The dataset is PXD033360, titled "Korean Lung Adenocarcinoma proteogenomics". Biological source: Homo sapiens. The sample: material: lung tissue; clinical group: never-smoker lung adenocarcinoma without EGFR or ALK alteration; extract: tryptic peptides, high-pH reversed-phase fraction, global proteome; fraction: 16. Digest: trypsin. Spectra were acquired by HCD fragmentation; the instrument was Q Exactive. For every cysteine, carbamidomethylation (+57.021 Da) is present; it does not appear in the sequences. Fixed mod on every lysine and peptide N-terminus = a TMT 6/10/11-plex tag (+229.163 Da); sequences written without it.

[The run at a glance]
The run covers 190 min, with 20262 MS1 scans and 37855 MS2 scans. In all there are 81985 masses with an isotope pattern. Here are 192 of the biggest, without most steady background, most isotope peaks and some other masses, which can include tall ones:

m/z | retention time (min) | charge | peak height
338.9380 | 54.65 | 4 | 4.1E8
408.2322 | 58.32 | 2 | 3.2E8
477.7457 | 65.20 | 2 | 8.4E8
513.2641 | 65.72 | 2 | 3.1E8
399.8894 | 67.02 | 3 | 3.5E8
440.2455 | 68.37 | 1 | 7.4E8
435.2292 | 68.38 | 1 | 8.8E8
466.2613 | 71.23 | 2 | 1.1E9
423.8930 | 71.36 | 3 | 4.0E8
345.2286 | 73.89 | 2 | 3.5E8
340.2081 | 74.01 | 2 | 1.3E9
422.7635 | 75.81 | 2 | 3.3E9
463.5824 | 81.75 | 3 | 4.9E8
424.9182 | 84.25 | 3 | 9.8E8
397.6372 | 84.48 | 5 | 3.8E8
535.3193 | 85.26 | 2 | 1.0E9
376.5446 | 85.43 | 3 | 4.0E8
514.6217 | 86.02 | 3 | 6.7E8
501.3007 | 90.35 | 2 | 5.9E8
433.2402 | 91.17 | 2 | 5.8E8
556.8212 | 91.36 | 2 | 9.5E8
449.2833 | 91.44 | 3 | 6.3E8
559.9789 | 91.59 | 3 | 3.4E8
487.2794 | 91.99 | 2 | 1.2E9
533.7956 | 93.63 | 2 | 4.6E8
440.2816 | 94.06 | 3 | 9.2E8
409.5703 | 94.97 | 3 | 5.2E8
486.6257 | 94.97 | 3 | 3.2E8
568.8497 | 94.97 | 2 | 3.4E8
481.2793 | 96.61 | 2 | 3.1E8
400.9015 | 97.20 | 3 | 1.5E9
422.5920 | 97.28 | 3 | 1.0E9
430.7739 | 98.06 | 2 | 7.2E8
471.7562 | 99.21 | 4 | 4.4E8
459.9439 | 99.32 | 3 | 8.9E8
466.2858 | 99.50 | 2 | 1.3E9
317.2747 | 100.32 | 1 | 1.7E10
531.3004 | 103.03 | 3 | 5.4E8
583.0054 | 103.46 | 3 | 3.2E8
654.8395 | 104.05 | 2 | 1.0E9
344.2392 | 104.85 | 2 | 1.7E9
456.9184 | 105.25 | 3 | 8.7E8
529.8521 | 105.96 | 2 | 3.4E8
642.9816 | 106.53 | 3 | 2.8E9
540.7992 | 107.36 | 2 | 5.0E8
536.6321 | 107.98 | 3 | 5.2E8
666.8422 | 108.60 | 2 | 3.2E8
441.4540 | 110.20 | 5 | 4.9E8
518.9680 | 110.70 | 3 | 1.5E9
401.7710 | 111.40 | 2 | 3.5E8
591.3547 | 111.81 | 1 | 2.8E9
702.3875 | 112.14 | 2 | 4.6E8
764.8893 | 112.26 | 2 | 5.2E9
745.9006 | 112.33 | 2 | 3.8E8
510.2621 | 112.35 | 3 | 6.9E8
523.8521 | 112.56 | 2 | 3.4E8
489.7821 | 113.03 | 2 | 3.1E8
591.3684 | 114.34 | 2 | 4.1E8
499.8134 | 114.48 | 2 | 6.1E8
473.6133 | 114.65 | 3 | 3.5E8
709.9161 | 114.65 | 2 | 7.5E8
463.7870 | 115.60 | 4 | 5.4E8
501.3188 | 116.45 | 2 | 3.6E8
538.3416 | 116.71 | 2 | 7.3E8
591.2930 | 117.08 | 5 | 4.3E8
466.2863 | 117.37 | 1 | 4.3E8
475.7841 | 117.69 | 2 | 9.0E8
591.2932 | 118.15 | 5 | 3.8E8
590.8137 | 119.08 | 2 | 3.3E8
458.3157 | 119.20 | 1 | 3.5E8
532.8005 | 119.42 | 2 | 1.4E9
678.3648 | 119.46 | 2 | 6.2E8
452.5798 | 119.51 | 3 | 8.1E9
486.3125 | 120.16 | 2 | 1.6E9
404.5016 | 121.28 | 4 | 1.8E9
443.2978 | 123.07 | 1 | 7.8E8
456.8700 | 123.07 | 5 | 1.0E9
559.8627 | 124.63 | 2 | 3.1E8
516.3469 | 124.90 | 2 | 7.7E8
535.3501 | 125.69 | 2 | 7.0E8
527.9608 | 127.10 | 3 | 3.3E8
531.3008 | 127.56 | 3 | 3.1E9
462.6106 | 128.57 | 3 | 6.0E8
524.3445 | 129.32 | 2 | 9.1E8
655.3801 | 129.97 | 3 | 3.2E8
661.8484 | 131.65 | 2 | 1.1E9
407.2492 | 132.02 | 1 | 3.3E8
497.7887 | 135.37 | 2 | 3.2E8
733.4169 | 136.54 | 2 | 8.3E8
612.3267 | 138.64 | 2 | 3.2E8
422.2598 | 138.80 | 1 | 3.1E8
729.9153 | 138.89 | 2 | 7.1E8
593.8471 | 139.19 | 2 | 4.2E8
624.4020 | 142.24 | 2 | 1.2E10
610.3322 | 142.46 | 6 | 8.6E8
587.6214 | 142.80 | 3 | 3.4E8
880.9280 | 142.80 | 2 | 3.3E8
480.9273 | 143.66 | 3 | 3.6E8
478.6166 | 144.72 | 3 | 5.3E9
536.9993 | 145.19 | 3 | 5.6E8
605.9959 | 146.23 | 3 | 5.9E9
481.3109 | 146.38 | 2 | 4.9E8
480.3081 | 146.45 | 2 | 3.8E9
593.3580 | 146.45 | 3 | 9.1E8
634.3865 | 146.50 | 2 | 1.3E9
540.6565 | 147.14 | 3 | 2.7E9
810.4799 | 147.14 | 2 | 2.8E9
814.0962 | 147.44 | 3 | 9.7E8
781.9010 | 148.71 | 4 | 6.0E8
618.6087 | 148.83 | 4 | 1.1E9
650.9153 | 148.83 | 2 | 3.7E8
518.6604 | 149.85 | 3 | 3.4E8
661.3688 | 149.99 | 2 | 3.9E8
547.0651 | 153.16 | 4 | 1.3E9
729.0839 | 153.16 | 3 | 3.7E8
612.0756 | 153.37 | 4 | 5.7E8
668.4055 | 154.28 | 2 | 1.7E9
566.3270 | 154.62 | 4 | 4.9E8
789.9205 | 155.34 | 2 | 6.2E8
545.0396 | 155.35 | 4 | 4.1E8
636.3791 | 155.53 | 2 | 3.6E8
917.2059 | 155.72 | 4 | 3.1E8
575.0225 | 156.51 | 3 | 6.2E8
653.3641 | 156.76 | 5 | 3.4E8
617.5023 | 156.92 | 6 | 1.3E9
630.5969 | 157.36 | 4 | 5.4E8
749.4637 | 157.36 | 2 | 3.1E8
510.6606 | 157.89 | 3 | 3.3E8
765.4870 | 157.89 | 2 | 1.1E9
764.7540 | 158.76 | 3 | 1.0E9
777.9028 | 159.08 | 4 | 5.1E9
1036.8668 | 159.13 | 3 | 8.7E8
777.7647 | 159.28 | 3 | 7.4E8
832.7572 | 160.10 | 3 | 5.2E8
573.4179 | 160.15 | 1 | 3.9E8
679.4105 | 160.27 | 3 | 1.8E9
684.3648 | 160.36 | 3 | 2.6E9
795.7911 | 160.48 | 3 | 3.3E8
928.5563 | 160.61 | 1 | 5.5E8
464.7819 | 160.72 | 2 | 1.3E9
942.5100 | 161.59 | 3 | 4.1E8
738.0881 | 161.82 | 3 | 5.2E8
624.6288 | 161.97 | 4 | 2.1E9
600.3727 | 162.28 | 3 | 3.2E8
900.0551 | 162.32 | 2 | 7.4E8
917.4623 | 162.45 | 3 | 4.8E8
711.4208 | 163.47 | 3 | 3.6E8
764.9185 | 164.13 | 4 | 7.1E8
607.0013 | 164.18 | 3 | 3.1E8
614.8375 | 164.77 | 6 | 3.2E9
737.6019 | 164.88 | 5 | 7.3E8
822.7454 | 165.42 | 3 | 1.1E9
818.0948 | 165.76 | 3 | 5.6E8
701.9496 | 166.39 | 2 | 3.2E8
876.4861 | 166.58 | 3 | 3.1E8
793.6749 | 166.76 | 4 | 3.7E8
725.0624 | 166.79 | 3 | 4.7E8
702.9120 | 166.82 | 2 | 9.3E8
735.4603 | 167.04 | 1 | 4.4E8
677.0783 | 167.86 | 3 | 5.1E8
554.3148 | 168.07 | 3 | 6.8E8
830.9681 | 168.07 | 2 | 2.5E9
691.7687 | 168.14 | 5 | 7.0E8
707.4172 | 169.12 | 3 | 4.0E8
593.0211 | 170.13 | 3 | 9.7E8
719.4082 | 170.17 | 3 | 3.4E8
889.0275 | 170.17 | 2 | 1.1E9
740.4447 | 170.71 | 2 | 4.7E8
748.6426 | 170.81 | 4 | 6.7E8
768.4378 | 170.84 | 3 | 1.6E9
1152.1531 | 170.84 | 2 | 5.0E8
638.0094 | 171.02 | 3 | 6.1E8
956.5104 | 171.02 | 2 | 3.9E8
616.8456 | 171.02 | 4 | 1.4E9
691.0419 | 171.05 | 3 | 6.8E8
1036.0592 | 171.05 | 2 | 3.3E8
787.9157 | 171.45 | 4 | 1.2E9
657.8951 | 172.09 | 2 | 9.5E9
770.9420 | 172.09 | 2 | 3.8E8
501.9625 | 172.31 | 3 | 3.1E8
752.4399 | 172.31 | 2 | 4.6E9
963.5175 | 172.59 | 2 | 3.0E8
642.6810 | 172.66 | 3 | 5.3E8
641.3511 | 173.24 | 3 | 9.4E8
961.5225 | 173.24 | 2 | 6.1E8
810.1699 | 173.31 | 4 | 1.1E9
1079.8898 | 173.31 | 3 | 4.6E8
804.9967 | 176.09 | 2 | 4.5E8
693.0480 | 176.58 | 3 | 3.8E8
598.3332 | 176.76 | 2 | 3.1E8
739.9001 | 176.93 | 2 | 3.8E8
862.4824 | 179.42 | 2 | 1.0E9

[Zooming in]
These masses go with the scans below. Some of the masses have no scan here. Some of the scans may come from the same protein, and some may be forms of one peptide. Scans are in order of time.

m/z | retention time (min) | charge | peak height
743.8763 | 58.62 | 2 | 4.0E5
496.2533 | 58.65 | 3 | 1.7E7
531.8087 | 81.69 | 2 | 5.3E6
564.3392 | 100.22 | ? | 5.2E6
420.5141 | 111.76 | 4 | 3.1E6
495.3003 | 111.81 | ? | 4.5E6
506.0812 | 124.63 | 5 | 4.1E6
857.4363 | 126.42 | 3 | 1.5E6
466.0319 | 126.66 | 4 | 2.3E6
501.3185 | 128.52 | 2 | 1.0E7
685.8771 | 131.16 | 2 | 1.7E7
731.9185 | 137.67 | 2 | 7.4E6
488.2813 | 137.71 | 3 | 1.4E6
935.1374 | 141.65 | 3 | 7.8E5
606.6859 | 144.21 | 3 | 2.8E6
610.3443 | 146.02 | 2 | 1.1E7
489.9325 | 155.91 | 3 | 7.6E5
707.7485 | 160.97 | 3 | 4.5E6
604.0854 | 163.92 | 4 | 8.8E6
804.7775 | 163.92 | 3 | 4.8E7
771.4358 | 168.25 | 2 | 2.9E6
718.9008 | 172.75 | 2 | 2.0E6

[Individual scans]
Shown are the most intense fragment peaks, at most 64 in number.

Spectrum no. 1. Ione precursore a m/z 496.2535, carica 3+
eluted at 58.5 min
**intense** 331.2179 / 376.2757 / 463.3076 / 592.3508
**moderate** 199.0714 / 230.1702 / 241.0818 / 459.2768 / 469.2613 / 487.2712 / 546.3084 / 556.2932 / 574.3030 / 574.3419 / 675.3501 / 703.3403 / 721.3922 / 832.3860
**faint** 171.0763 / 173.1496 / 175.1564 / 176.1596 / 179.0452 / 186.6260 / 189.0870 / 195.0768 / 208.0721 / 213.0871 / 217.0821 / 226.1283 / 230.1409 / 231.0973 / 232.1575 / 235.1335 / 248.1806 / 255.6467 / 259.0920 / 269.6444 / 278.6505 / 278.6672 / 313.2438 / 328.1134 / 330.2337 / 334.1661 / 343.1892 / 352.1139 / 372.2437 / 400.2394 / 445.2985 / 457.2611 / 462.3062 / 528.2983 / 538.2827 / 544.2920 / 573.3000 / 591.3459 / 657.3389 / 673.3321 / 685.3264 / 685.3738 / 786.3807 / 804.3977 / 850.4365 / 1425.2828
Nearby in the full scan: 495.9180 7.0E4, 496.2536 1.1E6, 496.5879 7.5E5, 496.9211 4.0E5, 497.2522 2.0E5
Top hit: QESSM[Oxidation]SESK
Estimated confidence: 0.95
Annotated peaks: 189.09 is internal ES-CO, 199.07 is internal ES-H2O, 217.08 is internal ES, 230.17 is cleaved tag, 232.16 is y2 2+, 330.23 is a1, 334.17 is y7 3+, 376.28 is y1, 445.30 is y2-H2O, 459.28 is a2, 463.31 is y2, 469.26 is b2-H2O, 487.27 is b2, 546.31 is a3, 556.29 is b3-H2O, 574.30 is b3, 574.34 is y3-H2O, 592.35 is y3

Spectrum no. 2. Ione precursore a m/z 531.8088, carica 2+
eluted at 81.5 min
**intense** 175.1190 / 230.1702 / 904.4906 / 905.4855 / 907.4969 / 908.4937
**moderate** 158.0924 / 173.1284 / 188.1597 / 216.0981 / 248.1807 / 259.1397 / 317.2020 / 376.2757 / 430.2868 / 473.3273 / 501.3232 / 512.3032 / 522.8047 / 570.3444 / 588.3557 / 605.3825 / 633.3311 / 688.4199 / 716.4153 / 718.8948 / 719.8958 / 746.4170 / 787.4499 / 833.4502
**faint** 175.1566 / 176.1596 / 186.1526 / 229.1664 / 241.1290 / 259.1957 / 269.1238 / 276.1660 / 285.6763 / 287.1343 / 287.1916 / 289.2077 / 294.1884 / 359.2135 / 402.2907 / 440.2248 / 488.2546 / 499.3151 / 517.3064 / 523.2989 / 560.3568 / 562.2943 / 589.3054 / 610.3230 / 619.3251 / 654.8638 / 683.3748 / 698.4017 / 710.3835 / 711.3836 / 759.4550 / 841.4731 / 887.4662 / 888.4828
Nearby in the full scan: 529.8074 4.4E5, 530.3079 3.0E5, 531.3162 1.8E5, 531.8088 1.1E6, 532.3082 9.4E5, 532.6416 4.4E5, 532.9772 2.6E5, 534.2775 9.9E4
Top hit: SLASQATR
Estimated confidence: 0.99
Annotated peaks: 158.09 is y1-NH3, 175.12 is y1, 230.17 is cleaved tag, 259.14 is y2-NH3, 269.12 is internal ASQ-H2O, 276.17 is y2, 287.13 is internal ASQ, 289.21 is a1, 317.20 is b1, 402.29 is a2, 430.29 is b2, 473.33 is a3, 501.32 is b3, 522.80 is precursor-H2O 2+, 523.30 is precursor-NH3 2+, 560.36 is a4, 562.29 is y5, 570.34 is b4-H2O, 588.36 is b4, 633.33 is y6, 688.42 is a5, 698.40 is b5-H2O, 716.42 is b5, 746.42 is y7, 759.46 is a6, 787.45 is b6

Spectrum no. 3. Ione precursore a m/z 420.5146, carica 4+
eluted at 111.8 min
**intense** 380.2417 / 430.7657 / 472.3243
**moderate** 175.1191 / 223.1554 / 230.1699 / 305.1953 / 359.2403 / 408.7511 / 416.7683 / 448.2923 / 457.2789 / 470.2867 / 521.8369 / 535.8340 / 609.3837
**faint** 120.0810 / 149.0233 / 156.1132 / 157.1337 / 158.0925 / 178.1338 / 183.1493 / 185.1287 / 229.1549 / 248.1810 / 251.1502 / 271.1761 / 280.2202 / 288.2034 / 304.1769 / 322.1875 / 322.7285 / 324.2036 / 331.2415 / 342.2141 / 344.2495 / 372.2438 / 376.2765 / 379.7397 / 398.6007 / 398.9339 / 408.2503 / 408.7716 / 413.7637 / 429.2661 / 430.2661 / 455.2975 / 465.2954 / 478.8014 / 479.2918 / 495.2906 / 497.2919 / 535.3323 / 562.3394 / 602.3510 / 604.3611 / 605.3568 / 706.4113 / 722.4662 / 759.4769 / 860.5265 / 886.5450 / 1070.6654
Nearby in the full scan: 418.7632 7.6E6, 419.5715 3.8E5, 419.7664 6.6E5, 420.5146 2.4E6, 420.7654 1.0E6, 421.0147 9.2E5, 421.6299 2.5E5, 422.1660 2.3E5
Top hit: KGDTPLHIAIR
Estimated confidence: 0.99
Annotated peaks: 157.13 is internal IA-CO, 158.09 is y1-NH3, 175.12 is y1, 185.13 is internal IA, 223.16 is internal LH-CO, 230.17 is cleaved tag, 251.15 is internal LH, 271.18 is y2-NH3, 288.20 is y2, 305.20 is y5 2+, 322.19 is internal HIA, 322.73 is b2 2+, 342.21 is y3-NH3, 359.24 is y3, 380.24 is b3 2+, 430.77 is b4 2+, 455.30 is y4-NH3, 470.29 is b5-H2O 2+, 472.32 is y4, 479.29 is b5 2+, 535.83 is b6 2+, 604.36 is b7 2+, 609.38 is y5, 722.47 is y6, 759.48 is b3, 860.53 is b4, 1070.67 is b6

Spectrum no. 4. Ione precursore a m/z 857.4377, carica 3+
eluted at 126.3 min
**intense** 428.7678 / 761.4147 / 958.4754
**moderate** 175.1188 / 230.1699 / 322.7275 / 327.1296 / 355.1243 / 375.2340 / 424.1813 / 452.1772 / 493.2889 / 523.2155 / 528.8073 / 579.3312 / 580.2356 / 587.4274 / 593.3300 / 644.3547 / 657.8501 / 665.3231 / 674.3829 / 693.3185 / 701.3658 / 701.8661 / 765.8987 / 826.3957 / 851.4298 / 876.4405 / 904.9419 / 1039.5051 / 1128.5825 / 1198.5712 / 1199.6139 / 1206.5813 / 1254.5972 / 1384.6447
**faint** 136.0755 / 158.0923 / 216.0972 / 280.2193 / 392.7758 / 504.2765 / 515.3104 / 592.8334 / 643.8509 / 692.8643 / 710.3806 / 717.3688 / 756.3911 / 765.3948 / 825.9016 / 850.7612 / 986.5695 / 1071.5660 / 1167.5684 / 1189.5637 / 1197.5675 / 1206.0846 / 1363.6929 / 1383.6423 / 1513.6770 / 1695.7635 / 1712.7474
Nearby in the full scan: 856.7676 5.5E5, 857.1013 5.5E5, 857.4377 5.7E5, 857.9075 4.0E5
Top hit: none found

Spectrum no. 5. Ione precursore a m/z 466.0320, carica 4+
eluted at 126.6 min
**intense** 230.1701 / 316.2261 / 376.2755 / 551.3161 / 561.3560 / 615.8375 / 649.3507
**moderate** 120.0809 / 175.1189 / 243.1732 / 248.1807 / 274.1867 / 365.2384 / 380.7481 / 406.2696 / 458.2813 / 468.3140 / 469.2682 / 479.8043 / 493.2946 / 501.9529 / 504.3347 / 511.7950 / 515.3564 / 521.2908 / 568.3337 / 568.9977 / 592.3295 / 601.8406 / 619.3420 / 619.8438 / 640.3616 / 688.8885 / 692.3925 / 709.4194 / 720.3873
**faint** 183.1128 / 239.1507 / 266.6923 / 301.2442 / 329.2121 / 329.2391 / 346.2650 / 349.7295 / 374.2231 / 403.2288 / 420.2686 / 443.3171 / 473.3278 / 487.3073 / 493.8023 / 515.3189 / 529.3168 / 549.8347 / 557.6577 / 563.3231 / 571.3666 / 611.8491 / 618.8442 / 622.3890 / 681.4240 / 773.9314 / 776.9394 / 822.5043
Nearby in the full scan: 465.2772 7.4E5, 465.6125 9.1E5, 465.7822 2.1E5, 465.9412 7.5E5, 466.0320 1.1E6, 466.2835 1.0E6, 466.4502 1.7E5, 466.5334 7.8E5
Top hit: VRPGSLFDEVRK
Estimated confidence: 0.99
Annotated peaks: 120.08 is F immonium, 230.17 is cleaved tag, 243.17 is b2 2+, 266.69 is y2 2+, 301.24 is a1, 316.23 is y3 2+, 329.24 is b1, 376.28 is y1, 380.75 is y4 2+, 420.27 is b6 2+, 468.31 is b2-NH3, 493.80 is b7 2+, 511.80 is y6 2+, 551.32 is b8 2+, 568.33 is y7 2+, 611.85 is y8 2+, 615.84 is b9 2+, 622.39 is b4-NH3, 640.36 is y9 2+, 688.89 is y10 2+, 709.42 is b5-NH3, 822.50 is b6-NH3

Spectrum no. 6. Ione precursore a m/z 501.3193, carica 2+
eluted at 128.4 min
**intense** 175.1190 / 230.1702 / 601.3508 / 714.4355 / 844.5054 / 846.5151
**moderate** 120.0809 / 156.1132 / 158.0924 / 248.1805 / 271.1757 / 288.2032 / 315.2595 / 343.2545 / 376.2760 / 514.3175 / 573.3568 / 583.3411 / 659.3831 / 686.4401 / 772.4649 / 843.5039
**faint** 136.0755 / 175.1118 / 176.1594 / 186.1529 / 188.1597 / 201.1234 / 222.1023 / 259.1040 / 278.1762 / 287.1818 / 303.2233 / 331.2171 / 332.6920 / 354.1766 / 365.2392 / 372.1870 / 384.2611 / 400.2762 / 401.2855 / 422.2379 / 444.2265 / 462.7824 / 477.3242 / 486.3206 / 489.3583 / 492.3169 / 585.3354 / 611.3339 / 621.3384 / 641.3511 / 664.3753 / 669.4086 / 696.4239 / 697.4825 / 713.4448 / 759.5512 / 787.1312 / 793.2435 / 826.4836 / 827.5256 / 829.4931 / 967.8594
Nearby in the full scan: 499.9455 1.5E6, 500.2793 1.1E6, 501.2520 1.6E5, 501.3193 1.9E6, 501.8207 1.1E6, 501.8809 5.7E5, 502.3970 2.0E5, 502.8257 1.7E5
Top hit: LGNSLLR
Estimated confidence: 0.99
Annotated peaks: 158.09 is y1-NH3, 175.12 is y1, 201.12 is internal SL, 230.17 is cleaved tag, 259.10 is internal GNS, 271.18 is y2-NH3, 288.20 is y2, 315.26 is a1, 343.25 is b1, 372.19 is internal GNSL, 384.26 is y3-NH3, 400.28 is b2, 401.29 is y3, 486.32 is a3, 492.32 is precursor-H2O 2+, 514.32 is b3, 573.36 is a4, 583.34 is b4-H2O, 585.34 is y5-NH3, 601.35 is b4, 659.38 is y6, 686.44 is a5, 696.42 is b5-H2O, 714.44 is b5, 827.53 is b6

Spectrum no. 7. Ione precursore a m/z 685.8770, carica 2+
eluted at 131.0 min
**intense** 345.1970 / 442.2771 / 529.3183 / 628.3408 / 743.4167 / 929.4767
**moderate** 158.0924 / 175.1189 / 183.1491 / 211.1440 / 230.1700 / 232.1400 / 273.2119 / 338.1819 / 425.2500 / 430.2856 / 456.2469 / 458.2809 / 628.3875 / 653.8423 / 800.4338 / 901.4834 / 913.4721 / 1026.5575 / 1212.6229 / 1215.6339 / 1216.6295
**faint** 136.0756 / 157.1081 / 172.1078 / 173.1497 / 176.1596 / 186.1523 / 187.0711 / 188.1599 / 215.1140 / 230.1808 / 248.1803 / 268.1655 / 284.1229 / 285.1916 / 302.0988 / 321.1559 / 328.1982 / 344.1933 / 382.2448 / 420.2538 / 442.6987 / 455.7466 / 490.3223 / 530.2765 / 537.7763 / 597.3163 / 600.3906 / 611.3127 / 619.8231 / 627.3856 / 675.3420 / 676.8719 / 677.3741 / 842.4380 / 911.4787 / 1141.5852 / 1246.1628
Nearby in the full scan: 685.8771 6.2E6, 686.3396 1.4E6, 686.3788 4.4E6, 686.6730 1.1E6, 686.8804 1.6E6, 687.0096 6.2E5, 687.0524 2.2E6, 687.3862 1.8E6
Top hit: DIAVDGEPLGR
Estimated confidence: 0.99
Annotated peaks: 157.11 is y1-H2O, 158.09 is y1-NH3, 175.12 is y1, 183.15 is internal PL-CO, 187.07 is internal GE, 211.14 is internal PL, 215.11 is y2-NH3, 230.17 is cleaved tag, 232.14 is y2, 268.17 is internal PLG, 284.12 is internal GEP, 302.10 is internal DGE, 328.20 is y3-NH3, 345.20 is b1, 425.25 is y4-NH3, 430.29 is a2, 442.28 is y4, 458.28 is b2, 529.32 is b3, 600.39 is a4, 611.31 is y6-NH3, 628.34 is y6, 628.39 is b4, 676.87 is precursor-H2O 2+, 677.37 is precursor-H2O 2+ isotope, 743.42 is b5, 800.43 is b6, 842.44 is y8, 901.48 is a7, 913.47 is y9, 929.48 is b7, 1026.56 is y10

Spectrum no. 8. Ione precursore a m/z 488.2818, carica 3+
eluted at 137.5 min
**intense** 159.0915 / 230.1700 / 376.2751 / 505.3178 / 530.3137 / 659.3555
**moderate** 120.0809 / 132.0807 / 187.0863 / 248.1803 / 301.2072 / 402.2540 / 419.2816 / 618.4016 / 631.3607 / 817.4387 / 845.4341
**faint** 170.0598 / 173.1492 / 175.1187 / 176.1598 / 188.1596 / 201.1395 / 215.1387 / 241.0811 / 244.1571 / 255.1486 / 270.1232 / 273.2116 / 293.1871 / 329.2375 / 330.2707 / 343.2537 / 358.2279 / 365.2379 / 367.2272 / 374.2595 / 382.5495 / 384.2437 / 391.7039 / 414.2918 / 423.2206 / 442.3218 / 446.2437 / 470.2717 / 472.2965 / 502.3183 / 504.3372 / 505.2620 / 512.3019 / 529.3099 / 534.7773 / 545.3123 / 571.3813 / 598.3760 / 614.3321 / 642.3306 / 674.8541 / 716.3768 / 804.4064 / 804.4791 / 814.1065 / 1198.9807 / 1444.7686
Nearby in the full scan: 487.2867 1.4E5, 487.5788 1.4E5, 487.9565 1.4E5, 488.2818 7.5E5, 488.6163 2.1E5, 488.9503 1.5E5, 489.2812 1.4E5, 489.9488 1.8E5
Top hit: ATQEWLEK
Estimated confidence: 0.99
Annotated peaks: 159.09 is W immonium, 230.17 is cleaved tag, 244.16 is y2-H2O 2+, 273.21 is a1, 301.21 is b1, 374.26 is a2, 376.28 is y1, 384.24 is b2-H2O, 402.25 is b2, 502.32 is a3, 505.32 is y2, 512.30 is b3-H2O, 530.31 is b3, 618.40 is y3, 631.36 is a4, 642.33 is b4-NH3, 659.36 is b4, 804.48 is y4, 817.44 is a5, 845.43 is b5

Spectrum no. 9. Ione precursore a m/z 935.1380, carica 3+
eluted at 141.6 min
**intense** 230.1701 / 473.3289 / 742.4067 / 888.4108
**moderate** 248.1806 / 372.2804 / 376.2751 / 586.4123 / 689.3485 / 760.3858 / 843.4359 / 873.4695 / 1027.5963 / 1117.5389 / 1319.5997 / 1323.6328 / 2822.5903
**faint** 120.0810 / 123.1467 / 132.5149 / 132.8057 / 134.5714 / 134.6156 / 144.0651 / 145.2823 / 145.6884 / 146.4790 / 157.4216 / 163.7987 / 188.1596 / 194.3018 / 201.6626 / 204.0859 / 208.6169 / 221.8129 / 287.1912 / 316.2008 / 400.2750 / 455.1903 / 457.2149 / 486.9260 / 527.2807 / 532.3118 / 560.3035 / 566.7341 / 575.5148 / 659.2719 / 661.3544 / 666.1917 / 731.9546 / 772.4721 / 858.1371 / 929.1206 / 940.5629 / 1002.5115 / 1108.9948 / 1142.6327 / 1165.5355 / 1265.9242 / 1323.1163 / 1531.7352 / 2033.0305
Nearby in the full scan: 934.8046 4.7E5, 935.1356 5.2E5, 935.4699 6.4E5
Top hit: GICEALEDSDGRQDSPAGELPK via the M+1 peak
Estimated confidence: 0.99
Annotated peaks: 230.17 is cleaved tag, 287.19 is b1, 372.28 is a2, 376.28 is y1, 400.28 is b2, 457.21 is internal DGRQ, 473.33 is y2, 532.31 is a3, 560.30 is b3, 586.41 is y3, 661.35 is a4, 689.35 is b4, 742.41 is y12 2+, 760.39 is b5, 772.47 is y5, 843.44 is y14 2+, 873.47 is b6, 888.41 is b14 2+, 929.12 is precursor-NH3 3+, 940.56 is y7, 1002.51 is b7, 1027.60 is y8, 1108.99 is b19 2+, 1117.54 is b8, 1142.63 is y9, 1165.54 is b20 2+, 1319.60 is b10

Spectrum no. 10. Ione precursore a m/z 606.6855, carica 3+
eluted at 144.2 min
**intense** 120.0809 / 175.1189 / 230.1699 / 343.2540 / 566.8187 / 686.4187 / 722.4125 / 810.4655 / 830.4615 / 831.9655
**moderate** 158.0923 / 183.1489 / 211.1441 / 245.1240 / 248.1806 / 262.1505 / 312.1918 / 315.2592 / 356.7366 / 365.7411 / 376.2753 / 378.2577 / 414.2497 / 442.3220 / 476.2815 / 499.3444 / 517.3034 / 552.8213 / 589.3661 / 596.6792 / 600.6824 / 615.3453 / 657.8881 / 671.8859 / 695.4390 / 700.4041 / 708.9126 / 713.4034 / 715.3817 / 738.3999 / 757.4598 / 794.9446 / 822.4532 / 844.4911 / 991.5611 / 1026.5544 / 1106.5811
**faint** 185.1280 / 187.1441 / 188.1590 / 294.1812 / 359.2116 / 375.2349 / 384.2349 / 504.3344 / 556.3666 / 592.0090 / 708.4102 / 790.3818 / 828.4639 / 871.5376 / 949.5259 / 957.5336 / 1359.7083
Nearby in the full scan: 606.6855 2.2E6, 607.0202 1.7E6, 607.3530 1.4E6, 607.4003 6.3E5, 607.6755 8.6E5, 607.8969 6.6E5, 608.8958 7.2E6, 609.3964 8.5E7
Top hit: LVGGRDFSAPLTISR
Estimated confidence: 0.99
Annotated peaks: 120.08 is F immonium, 158.09 is y1-NH3, 175.12 is y1, 183.15 is internal PL-CO, 211.14 is internal PL, 230.17 is cleaved tag, 245.12 is y2-NH3, 262.15 is y2, 294.18 is internal PLT-H2O, 312.19 is internal PLT, 315.26 is a1, 343.25 is b1, 356.74 is b5 2+, 375.23 is y3, 414.25 is b6 2+, 442.32 is b2, 476.28 is y4, 499.34 is b3, 556.37 is b4, 566.82 is b9 2+, 589.37 is y5, 600.68 is precursor-H2O 3+, 615.35 is b10 2+, 671.89 is b11 2+, 686.42 is y6, 695.44 is b5-NH3, 713.40 is b12-H2O 2+, 722.41 is b12 2+, 738.40 is y14 2+, 757.46 is y7, 810.47 is b6-NH3, 844.49 is y8, 957.53 is b7-NH3, 991.56 is y9, 1106.58 is y10, 1359.71 is y13-NH3

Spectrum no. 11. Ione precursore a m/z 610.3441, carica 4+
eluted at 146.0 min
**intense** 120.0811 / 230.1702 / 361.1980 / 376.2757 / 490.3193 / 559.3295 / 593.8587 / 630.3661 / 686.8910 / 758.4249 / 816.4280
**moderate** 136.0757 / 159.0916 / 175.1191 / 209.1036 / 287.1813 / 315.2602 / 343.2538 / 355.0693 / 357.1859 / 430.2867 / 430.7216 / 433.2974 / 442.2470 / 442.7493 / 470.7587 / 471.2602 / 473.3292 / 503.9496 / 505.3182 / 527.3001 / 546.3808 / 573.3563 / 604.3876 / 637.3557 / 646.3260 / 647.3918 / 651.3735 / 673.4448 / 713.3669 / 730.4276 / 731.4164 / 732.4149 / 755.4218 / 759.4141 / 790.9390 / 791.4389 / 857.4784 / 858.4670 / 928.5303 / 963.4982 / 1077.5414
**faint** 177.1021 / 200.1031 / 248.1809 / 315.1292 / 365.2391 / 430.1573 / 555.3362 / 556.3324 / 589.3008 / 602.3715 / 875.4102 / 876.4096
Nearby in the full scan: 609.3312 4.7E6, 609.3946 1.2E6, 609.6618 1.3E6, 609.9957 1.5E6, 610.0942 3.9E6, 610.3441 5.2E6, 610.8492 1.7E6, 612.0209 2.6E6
Top hit: SLEAQVAHADQQLRDLGK via the M+1 peak
Estimated confidence: 0.98
Annotated peaks: 230.17 is cleaved tag, 315.13 is internal ADQ, 376.28 is y1, 430.29 is b2, 433.30 is y2, 503.95 is y11 3+, 546.38 is y3, 559.33 is b3, 593.86 is y8 2+, 602.37 is a4, 630.37 is b4, 651.37 is y9 2+, 686.89 is y10 2+, 730.43 is a5, 755.42 is y11 2+, 758.42 is b5, 790.94 is y12 2+, 791.44 is y12 2+ isotope, 928.53 is b7

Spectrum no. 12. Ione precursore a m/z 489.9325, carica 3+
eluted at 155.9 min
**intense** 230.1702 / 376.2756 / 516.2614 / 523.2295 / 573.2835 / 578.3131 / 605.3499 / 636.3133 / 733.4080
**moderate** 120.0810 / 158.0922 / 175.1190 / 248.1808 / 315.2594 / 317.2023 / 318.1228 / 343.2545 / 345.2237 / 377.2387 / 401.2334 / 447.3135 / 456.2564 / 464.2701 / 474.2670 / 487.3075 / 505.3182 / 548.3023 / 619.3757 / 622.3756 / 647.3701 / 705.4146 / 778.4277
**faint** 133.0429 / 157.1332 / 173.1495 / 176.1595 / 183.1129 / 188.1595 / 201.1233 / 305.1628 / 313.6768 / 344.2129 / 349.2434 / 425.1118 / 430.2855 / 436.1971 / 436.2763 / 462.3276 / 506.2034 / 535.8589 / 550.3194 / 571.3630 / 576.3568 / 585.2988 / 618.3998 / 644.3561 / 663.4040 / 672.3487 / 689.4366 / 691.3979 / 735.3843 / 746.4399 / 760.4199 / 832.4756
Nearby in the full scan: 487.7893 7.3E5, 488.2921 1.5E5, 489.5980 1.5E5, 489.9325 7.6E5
Top hit: FIDQVLSTCR
Estimated confidence: 0.99
Annotated peaks: 120.08 is F immonium, 133.04 is C(cam) immonium, 158.09 is y1-NH3, 175.12 is y1, 230.17 is cleaved tag, 318.12 is y2-NH3, 349.24 is a1, 377.24 is b1, 436.20 is y3, 462.33 is a2, 506.20 is y4-NH3, 523.23 is y4, 605.35 is b3, 636.31 is y5, 705.41 is a4, 733.41 is b4, 735.38 is y6, 832.48 is b5
Likely interfering peptide: SFNLSALEK [z=3] - 376.28 is y1, 464.27 is b2, 505.32 is y2, 578.31 is b3, 618.40 is y3, 689.44 is y4, 691.40 is b4, 778.43 is b5

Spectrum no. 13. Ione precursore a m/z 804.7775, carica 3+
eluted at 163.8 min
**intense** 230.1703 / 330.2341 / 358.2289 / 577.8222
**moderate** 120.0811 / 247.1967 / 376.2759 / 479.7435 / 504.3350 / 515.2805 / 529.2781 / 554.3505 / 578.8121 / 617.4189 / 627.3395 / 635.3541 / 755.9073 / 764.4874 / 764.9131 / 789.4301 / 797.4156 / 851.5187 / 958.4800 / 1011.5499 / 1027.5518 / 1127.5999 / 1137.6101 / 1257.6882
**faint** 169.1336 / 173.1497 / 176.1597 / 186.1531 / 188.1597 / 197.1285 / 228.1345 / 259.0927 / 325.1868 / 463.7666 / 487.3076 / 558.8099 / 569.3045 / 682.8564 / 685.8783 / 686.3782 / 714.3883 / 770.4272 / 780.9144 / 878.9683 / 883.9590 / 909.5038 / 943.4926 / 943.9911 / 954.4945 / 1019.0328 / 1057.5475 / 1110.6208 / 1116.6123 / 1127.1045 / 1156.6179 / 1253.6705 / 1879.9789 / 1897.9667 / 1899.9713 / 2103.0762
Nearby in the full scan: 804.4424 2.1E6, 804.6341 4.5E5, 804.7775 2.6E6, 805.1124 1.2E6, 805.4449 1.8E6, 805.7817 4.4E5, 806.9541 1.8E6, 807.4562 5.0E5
Top hit: QPVSERLDFVCSFLQK via the M+1 peak
Estimated confidence: 0.99
Annotated peaks: 120.08 is F immonium, 169.13 is internal PV-CO, 197.13 is internal PV, 230.17 is cleaved tag, 330.23 is a1, 358.23 is b1, 376.28 is y1, 463.77 is b6 2+, 487.31 is y2-NH3, 504.34 is y2, 554.35 is b3, 569.30 is b8-NH3 2+, 577.82 is b8 2+, 617.42 is y3, 764.49 is y4, 770.43 is b5, 851.52 is y5, 909.50 is b6-NH3, 954.49 is b14 2+, 1011.55 is y6, 1019.03 is y15-NH3 2+, 1027.55 is y15 2+, 1110.62 is y7, 1137.61 is b8-NH3, 1257.69 is y8

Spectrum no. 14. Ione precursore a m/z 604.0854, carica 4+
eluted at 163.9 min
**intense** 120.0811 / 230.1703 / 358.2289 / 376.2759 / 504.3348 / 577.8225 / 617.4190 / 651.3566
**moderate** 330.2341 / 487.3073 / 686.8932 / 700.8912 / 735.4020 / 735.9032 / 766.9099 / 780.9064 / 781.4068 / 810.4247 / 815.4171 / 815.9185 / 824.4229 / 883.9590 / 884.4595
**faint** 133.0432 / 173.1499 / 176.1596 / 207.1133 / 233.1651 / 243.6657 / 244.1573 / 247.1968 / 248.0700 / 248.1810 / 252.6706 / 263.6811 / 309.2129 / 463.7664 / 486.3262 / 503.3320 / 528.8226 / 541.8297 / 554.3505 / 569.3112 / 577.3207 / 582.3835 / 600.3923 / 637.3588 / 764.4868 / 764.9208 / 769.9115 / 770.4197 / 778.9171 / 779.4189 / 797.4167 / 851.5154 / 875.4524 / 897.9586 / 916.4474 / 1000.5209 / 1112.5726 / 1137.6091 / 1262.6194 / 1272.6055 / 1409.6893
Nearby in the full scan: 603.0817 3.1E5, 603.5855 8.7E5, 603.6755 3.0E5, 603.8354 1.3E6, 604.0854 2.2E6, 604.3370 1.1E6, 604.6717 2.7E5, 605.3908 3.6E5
Top hit: QPVSERLDFVCSFLQK via the M+2 peak
Estimated confidence: 0.99
Annotated peaks: 120.08 is F immonium, 133.04 is C(cam) immonium, 230.17 is cleaved tag, 244.16 is y2-NH3 2+, 248.07 is internal CS, 252.67 is y2 2+, 309.21 is y3 2+, 330.23 is a1, 358.23 is b1, 376.28 is y1, 463.77 is b6 2+, 486.33 is y2-H2O, 487.31 is y2-NH3, 504.33 is y2, 554.35 is b3, 569.31 is b8-NH3 2+, 577.82 is b8 2+, 600.39 is y3-NH3, 617.42 is y3, 651.36 is b9 2+, 700.89 is b10 2+, 764.49 is y4, 770.42 is b5, 780.91 is b11 2+, 781.41 is b11 2+ isotope, 815.42 is b12-H2O 2+, 815.92 is b12-H2O 2+ isotope, 824.42 is b12 2+, 851.52 is y5, 897.96 is b13 2+, 1137.61 is b8-NH3

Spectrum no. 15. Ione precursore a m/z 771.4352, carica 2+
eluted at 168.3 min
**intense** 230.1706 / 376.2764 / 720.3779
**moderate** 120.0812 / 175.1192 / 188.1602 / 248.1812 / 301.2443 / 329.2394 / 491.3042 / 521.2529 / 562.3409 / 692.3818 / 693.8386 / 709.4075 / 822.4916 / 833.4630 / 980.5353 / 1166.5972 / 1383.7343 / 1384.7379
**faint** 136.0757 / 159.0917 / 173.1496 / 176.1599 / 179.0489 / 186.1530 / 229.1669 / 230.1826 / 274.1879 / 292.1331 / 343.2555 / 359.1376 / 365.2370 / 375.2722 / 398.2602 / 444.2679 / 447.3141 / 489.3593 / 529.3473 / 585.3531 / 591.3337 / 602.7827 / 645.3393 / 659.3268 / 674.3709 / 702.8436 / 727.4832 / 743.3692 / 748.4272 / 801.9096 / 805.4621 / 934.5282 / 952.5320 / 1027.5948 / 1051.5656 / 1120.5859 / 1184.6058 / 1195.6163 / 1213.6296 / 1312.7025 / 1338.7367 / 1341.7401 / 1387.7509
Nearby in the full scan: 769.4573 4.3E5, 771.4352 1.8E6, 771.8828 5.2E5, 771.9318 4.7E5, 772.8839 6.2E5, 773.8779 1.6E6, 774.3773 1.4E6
Top hit: VS[Formyl]FELFADK
Estimated confidence: 0.90
Annotated peaks: 120.08 is F immonium, 230.17 is cleaved tag, 301.24 is a1, 329.24 is b1, 376.28 is y1, 444.27 is b2, 491.30 is y2, 562.34 is y3, 591.33 is b3, 692.38 is y4-NH3, 709.41 is y4, 720.38 is b4, 805.46 is y5-NH3, 822.49 is y5, 833.46 is b5, 952.53 is a6, 980.54 is b6, 1051.57 is b7, 1166.60 is b8, 1195.62 is y8-H2O, 1213.63 is y8

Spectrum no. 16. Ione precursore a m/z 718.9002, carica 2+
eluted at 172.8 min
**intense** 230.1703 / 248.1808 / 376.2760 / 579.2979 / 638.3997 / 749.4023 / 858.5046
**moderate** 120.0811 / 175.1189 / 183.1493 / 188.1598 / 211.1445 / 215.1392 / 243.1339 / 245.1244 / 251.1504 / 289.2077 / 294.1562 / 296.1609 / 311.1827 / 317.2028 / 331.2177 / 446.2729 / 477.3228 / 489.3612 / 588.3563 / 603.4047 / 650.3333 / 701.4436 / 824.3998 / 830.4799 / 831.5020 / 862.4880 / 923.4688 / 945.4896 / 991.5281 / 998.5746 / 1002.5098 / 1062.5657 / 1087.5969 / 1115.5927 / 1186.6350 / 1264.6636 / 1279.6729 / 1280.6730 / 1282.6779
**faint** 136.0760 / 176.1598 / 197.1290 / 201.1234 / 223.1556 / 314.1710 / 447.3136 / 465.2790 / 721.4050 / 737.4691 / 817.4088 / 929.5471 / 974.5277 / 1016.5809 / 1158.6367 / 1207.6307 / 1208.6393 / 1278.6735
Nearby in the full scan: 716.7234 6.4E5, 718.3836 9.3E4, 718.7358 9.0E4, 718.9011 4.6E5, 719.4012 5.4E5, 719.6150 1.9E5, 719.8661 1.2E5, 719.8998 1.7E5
Top hit: SFDAVLEALSR
Estimated confidence: 0.99
Annotated peaks: 120.08 is F immonium, 175.12 is y1, 230.17 is cleaved tag, 245.12 is y2-NH3, 289.21 is a1, 296.16 is internal LEA-H2O, 314.17 is internal LEA, 317.20 is b1, 446.27 is y4, 579.30 is b3, 650.33 is b4, 721.41 is a5, 749.40 is b5, 858.50 is y8, 862.49 is b6, 991.53 is b7, 1062.57 is b8

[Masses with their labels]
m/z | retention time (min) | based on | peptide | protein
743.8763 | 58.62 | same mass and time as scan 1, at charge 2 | QESSM[Oxidation]SESK | NKTR
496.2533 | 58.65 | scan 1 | QESSM[Oxidation]SESK | NKTR
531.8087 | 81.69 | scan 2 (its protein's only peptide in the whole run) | SLASQATR | ARFGAP3 (rests on one peptide)
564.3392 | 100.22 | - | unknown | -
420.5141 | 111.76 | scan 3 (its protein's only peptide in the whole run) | KGDTPLHIAIR | KIDINS220 (rests on one peptide)
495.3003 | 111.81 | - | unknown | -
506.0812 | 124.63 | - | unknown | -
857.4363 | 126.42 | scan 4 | unknown | -
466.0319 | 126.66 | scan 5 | VRPGSLFDEVRK | NKTR
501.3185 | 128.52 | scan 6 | LGNSLLR | NUMA1
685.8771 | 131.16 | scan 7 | DIAVDGEPLGR | PPIA
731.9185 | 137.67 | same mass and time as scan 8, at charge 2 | ATQEWLEK | NUMA1
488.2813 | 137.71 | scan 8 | ATQEWLEK | NUMA1
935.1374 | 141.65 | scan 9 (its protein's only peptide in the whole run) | GICEALEDSDGRQDSPAGELPK via the M+1 peak | MATN2 (rests on one peptide)
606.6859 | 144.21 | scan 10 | LVGGRDFSAPLTISR | PDLIM4
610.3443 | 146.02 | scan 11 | SLEAQVAHADQQLRDLGK via the M+1 peak | NUMA1
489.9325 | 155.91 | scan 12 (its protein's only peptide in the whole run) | FIDQVLSTCR | PTAR1 (rests on one peptide)
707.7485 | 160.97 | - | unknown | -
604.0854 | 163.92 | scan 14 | QPVSERLDFVCSFLQK via the M+2 peak | NUMA1
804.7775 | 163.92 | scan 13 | QPVSERLDFVCSFLQK via the M+1 peak | NUMA1
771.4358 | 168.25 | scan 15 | VS[Formyl]FELFADK | PPIA
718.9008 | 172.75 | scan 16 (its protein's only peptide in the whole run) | SFDAVLEALSR | CC2D1A (rests on one peptide)

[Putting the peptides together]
- Scans 1 and 5: 2 peptides of NK-tumor recognition protein (NKTR, P30414). These scans cover residues 1178-1186 and 1272-1283 of its 1462 residues.
- Scans 6, 8, 11, 13 and 14: 4 peptides of Nuclear mitotic apparatus protein 1 (NUMA1, Q14980). These scans cover residues 55-70, 351-358, 1682-1699 and 2059-2065 of its 2115 residues.
- Scans 7 and 15: 2 peptides of Peptidyl-prolyl cis-trans isomerase A (PPIA, P62937). These scans cover residues 9-28 of its 165 residues.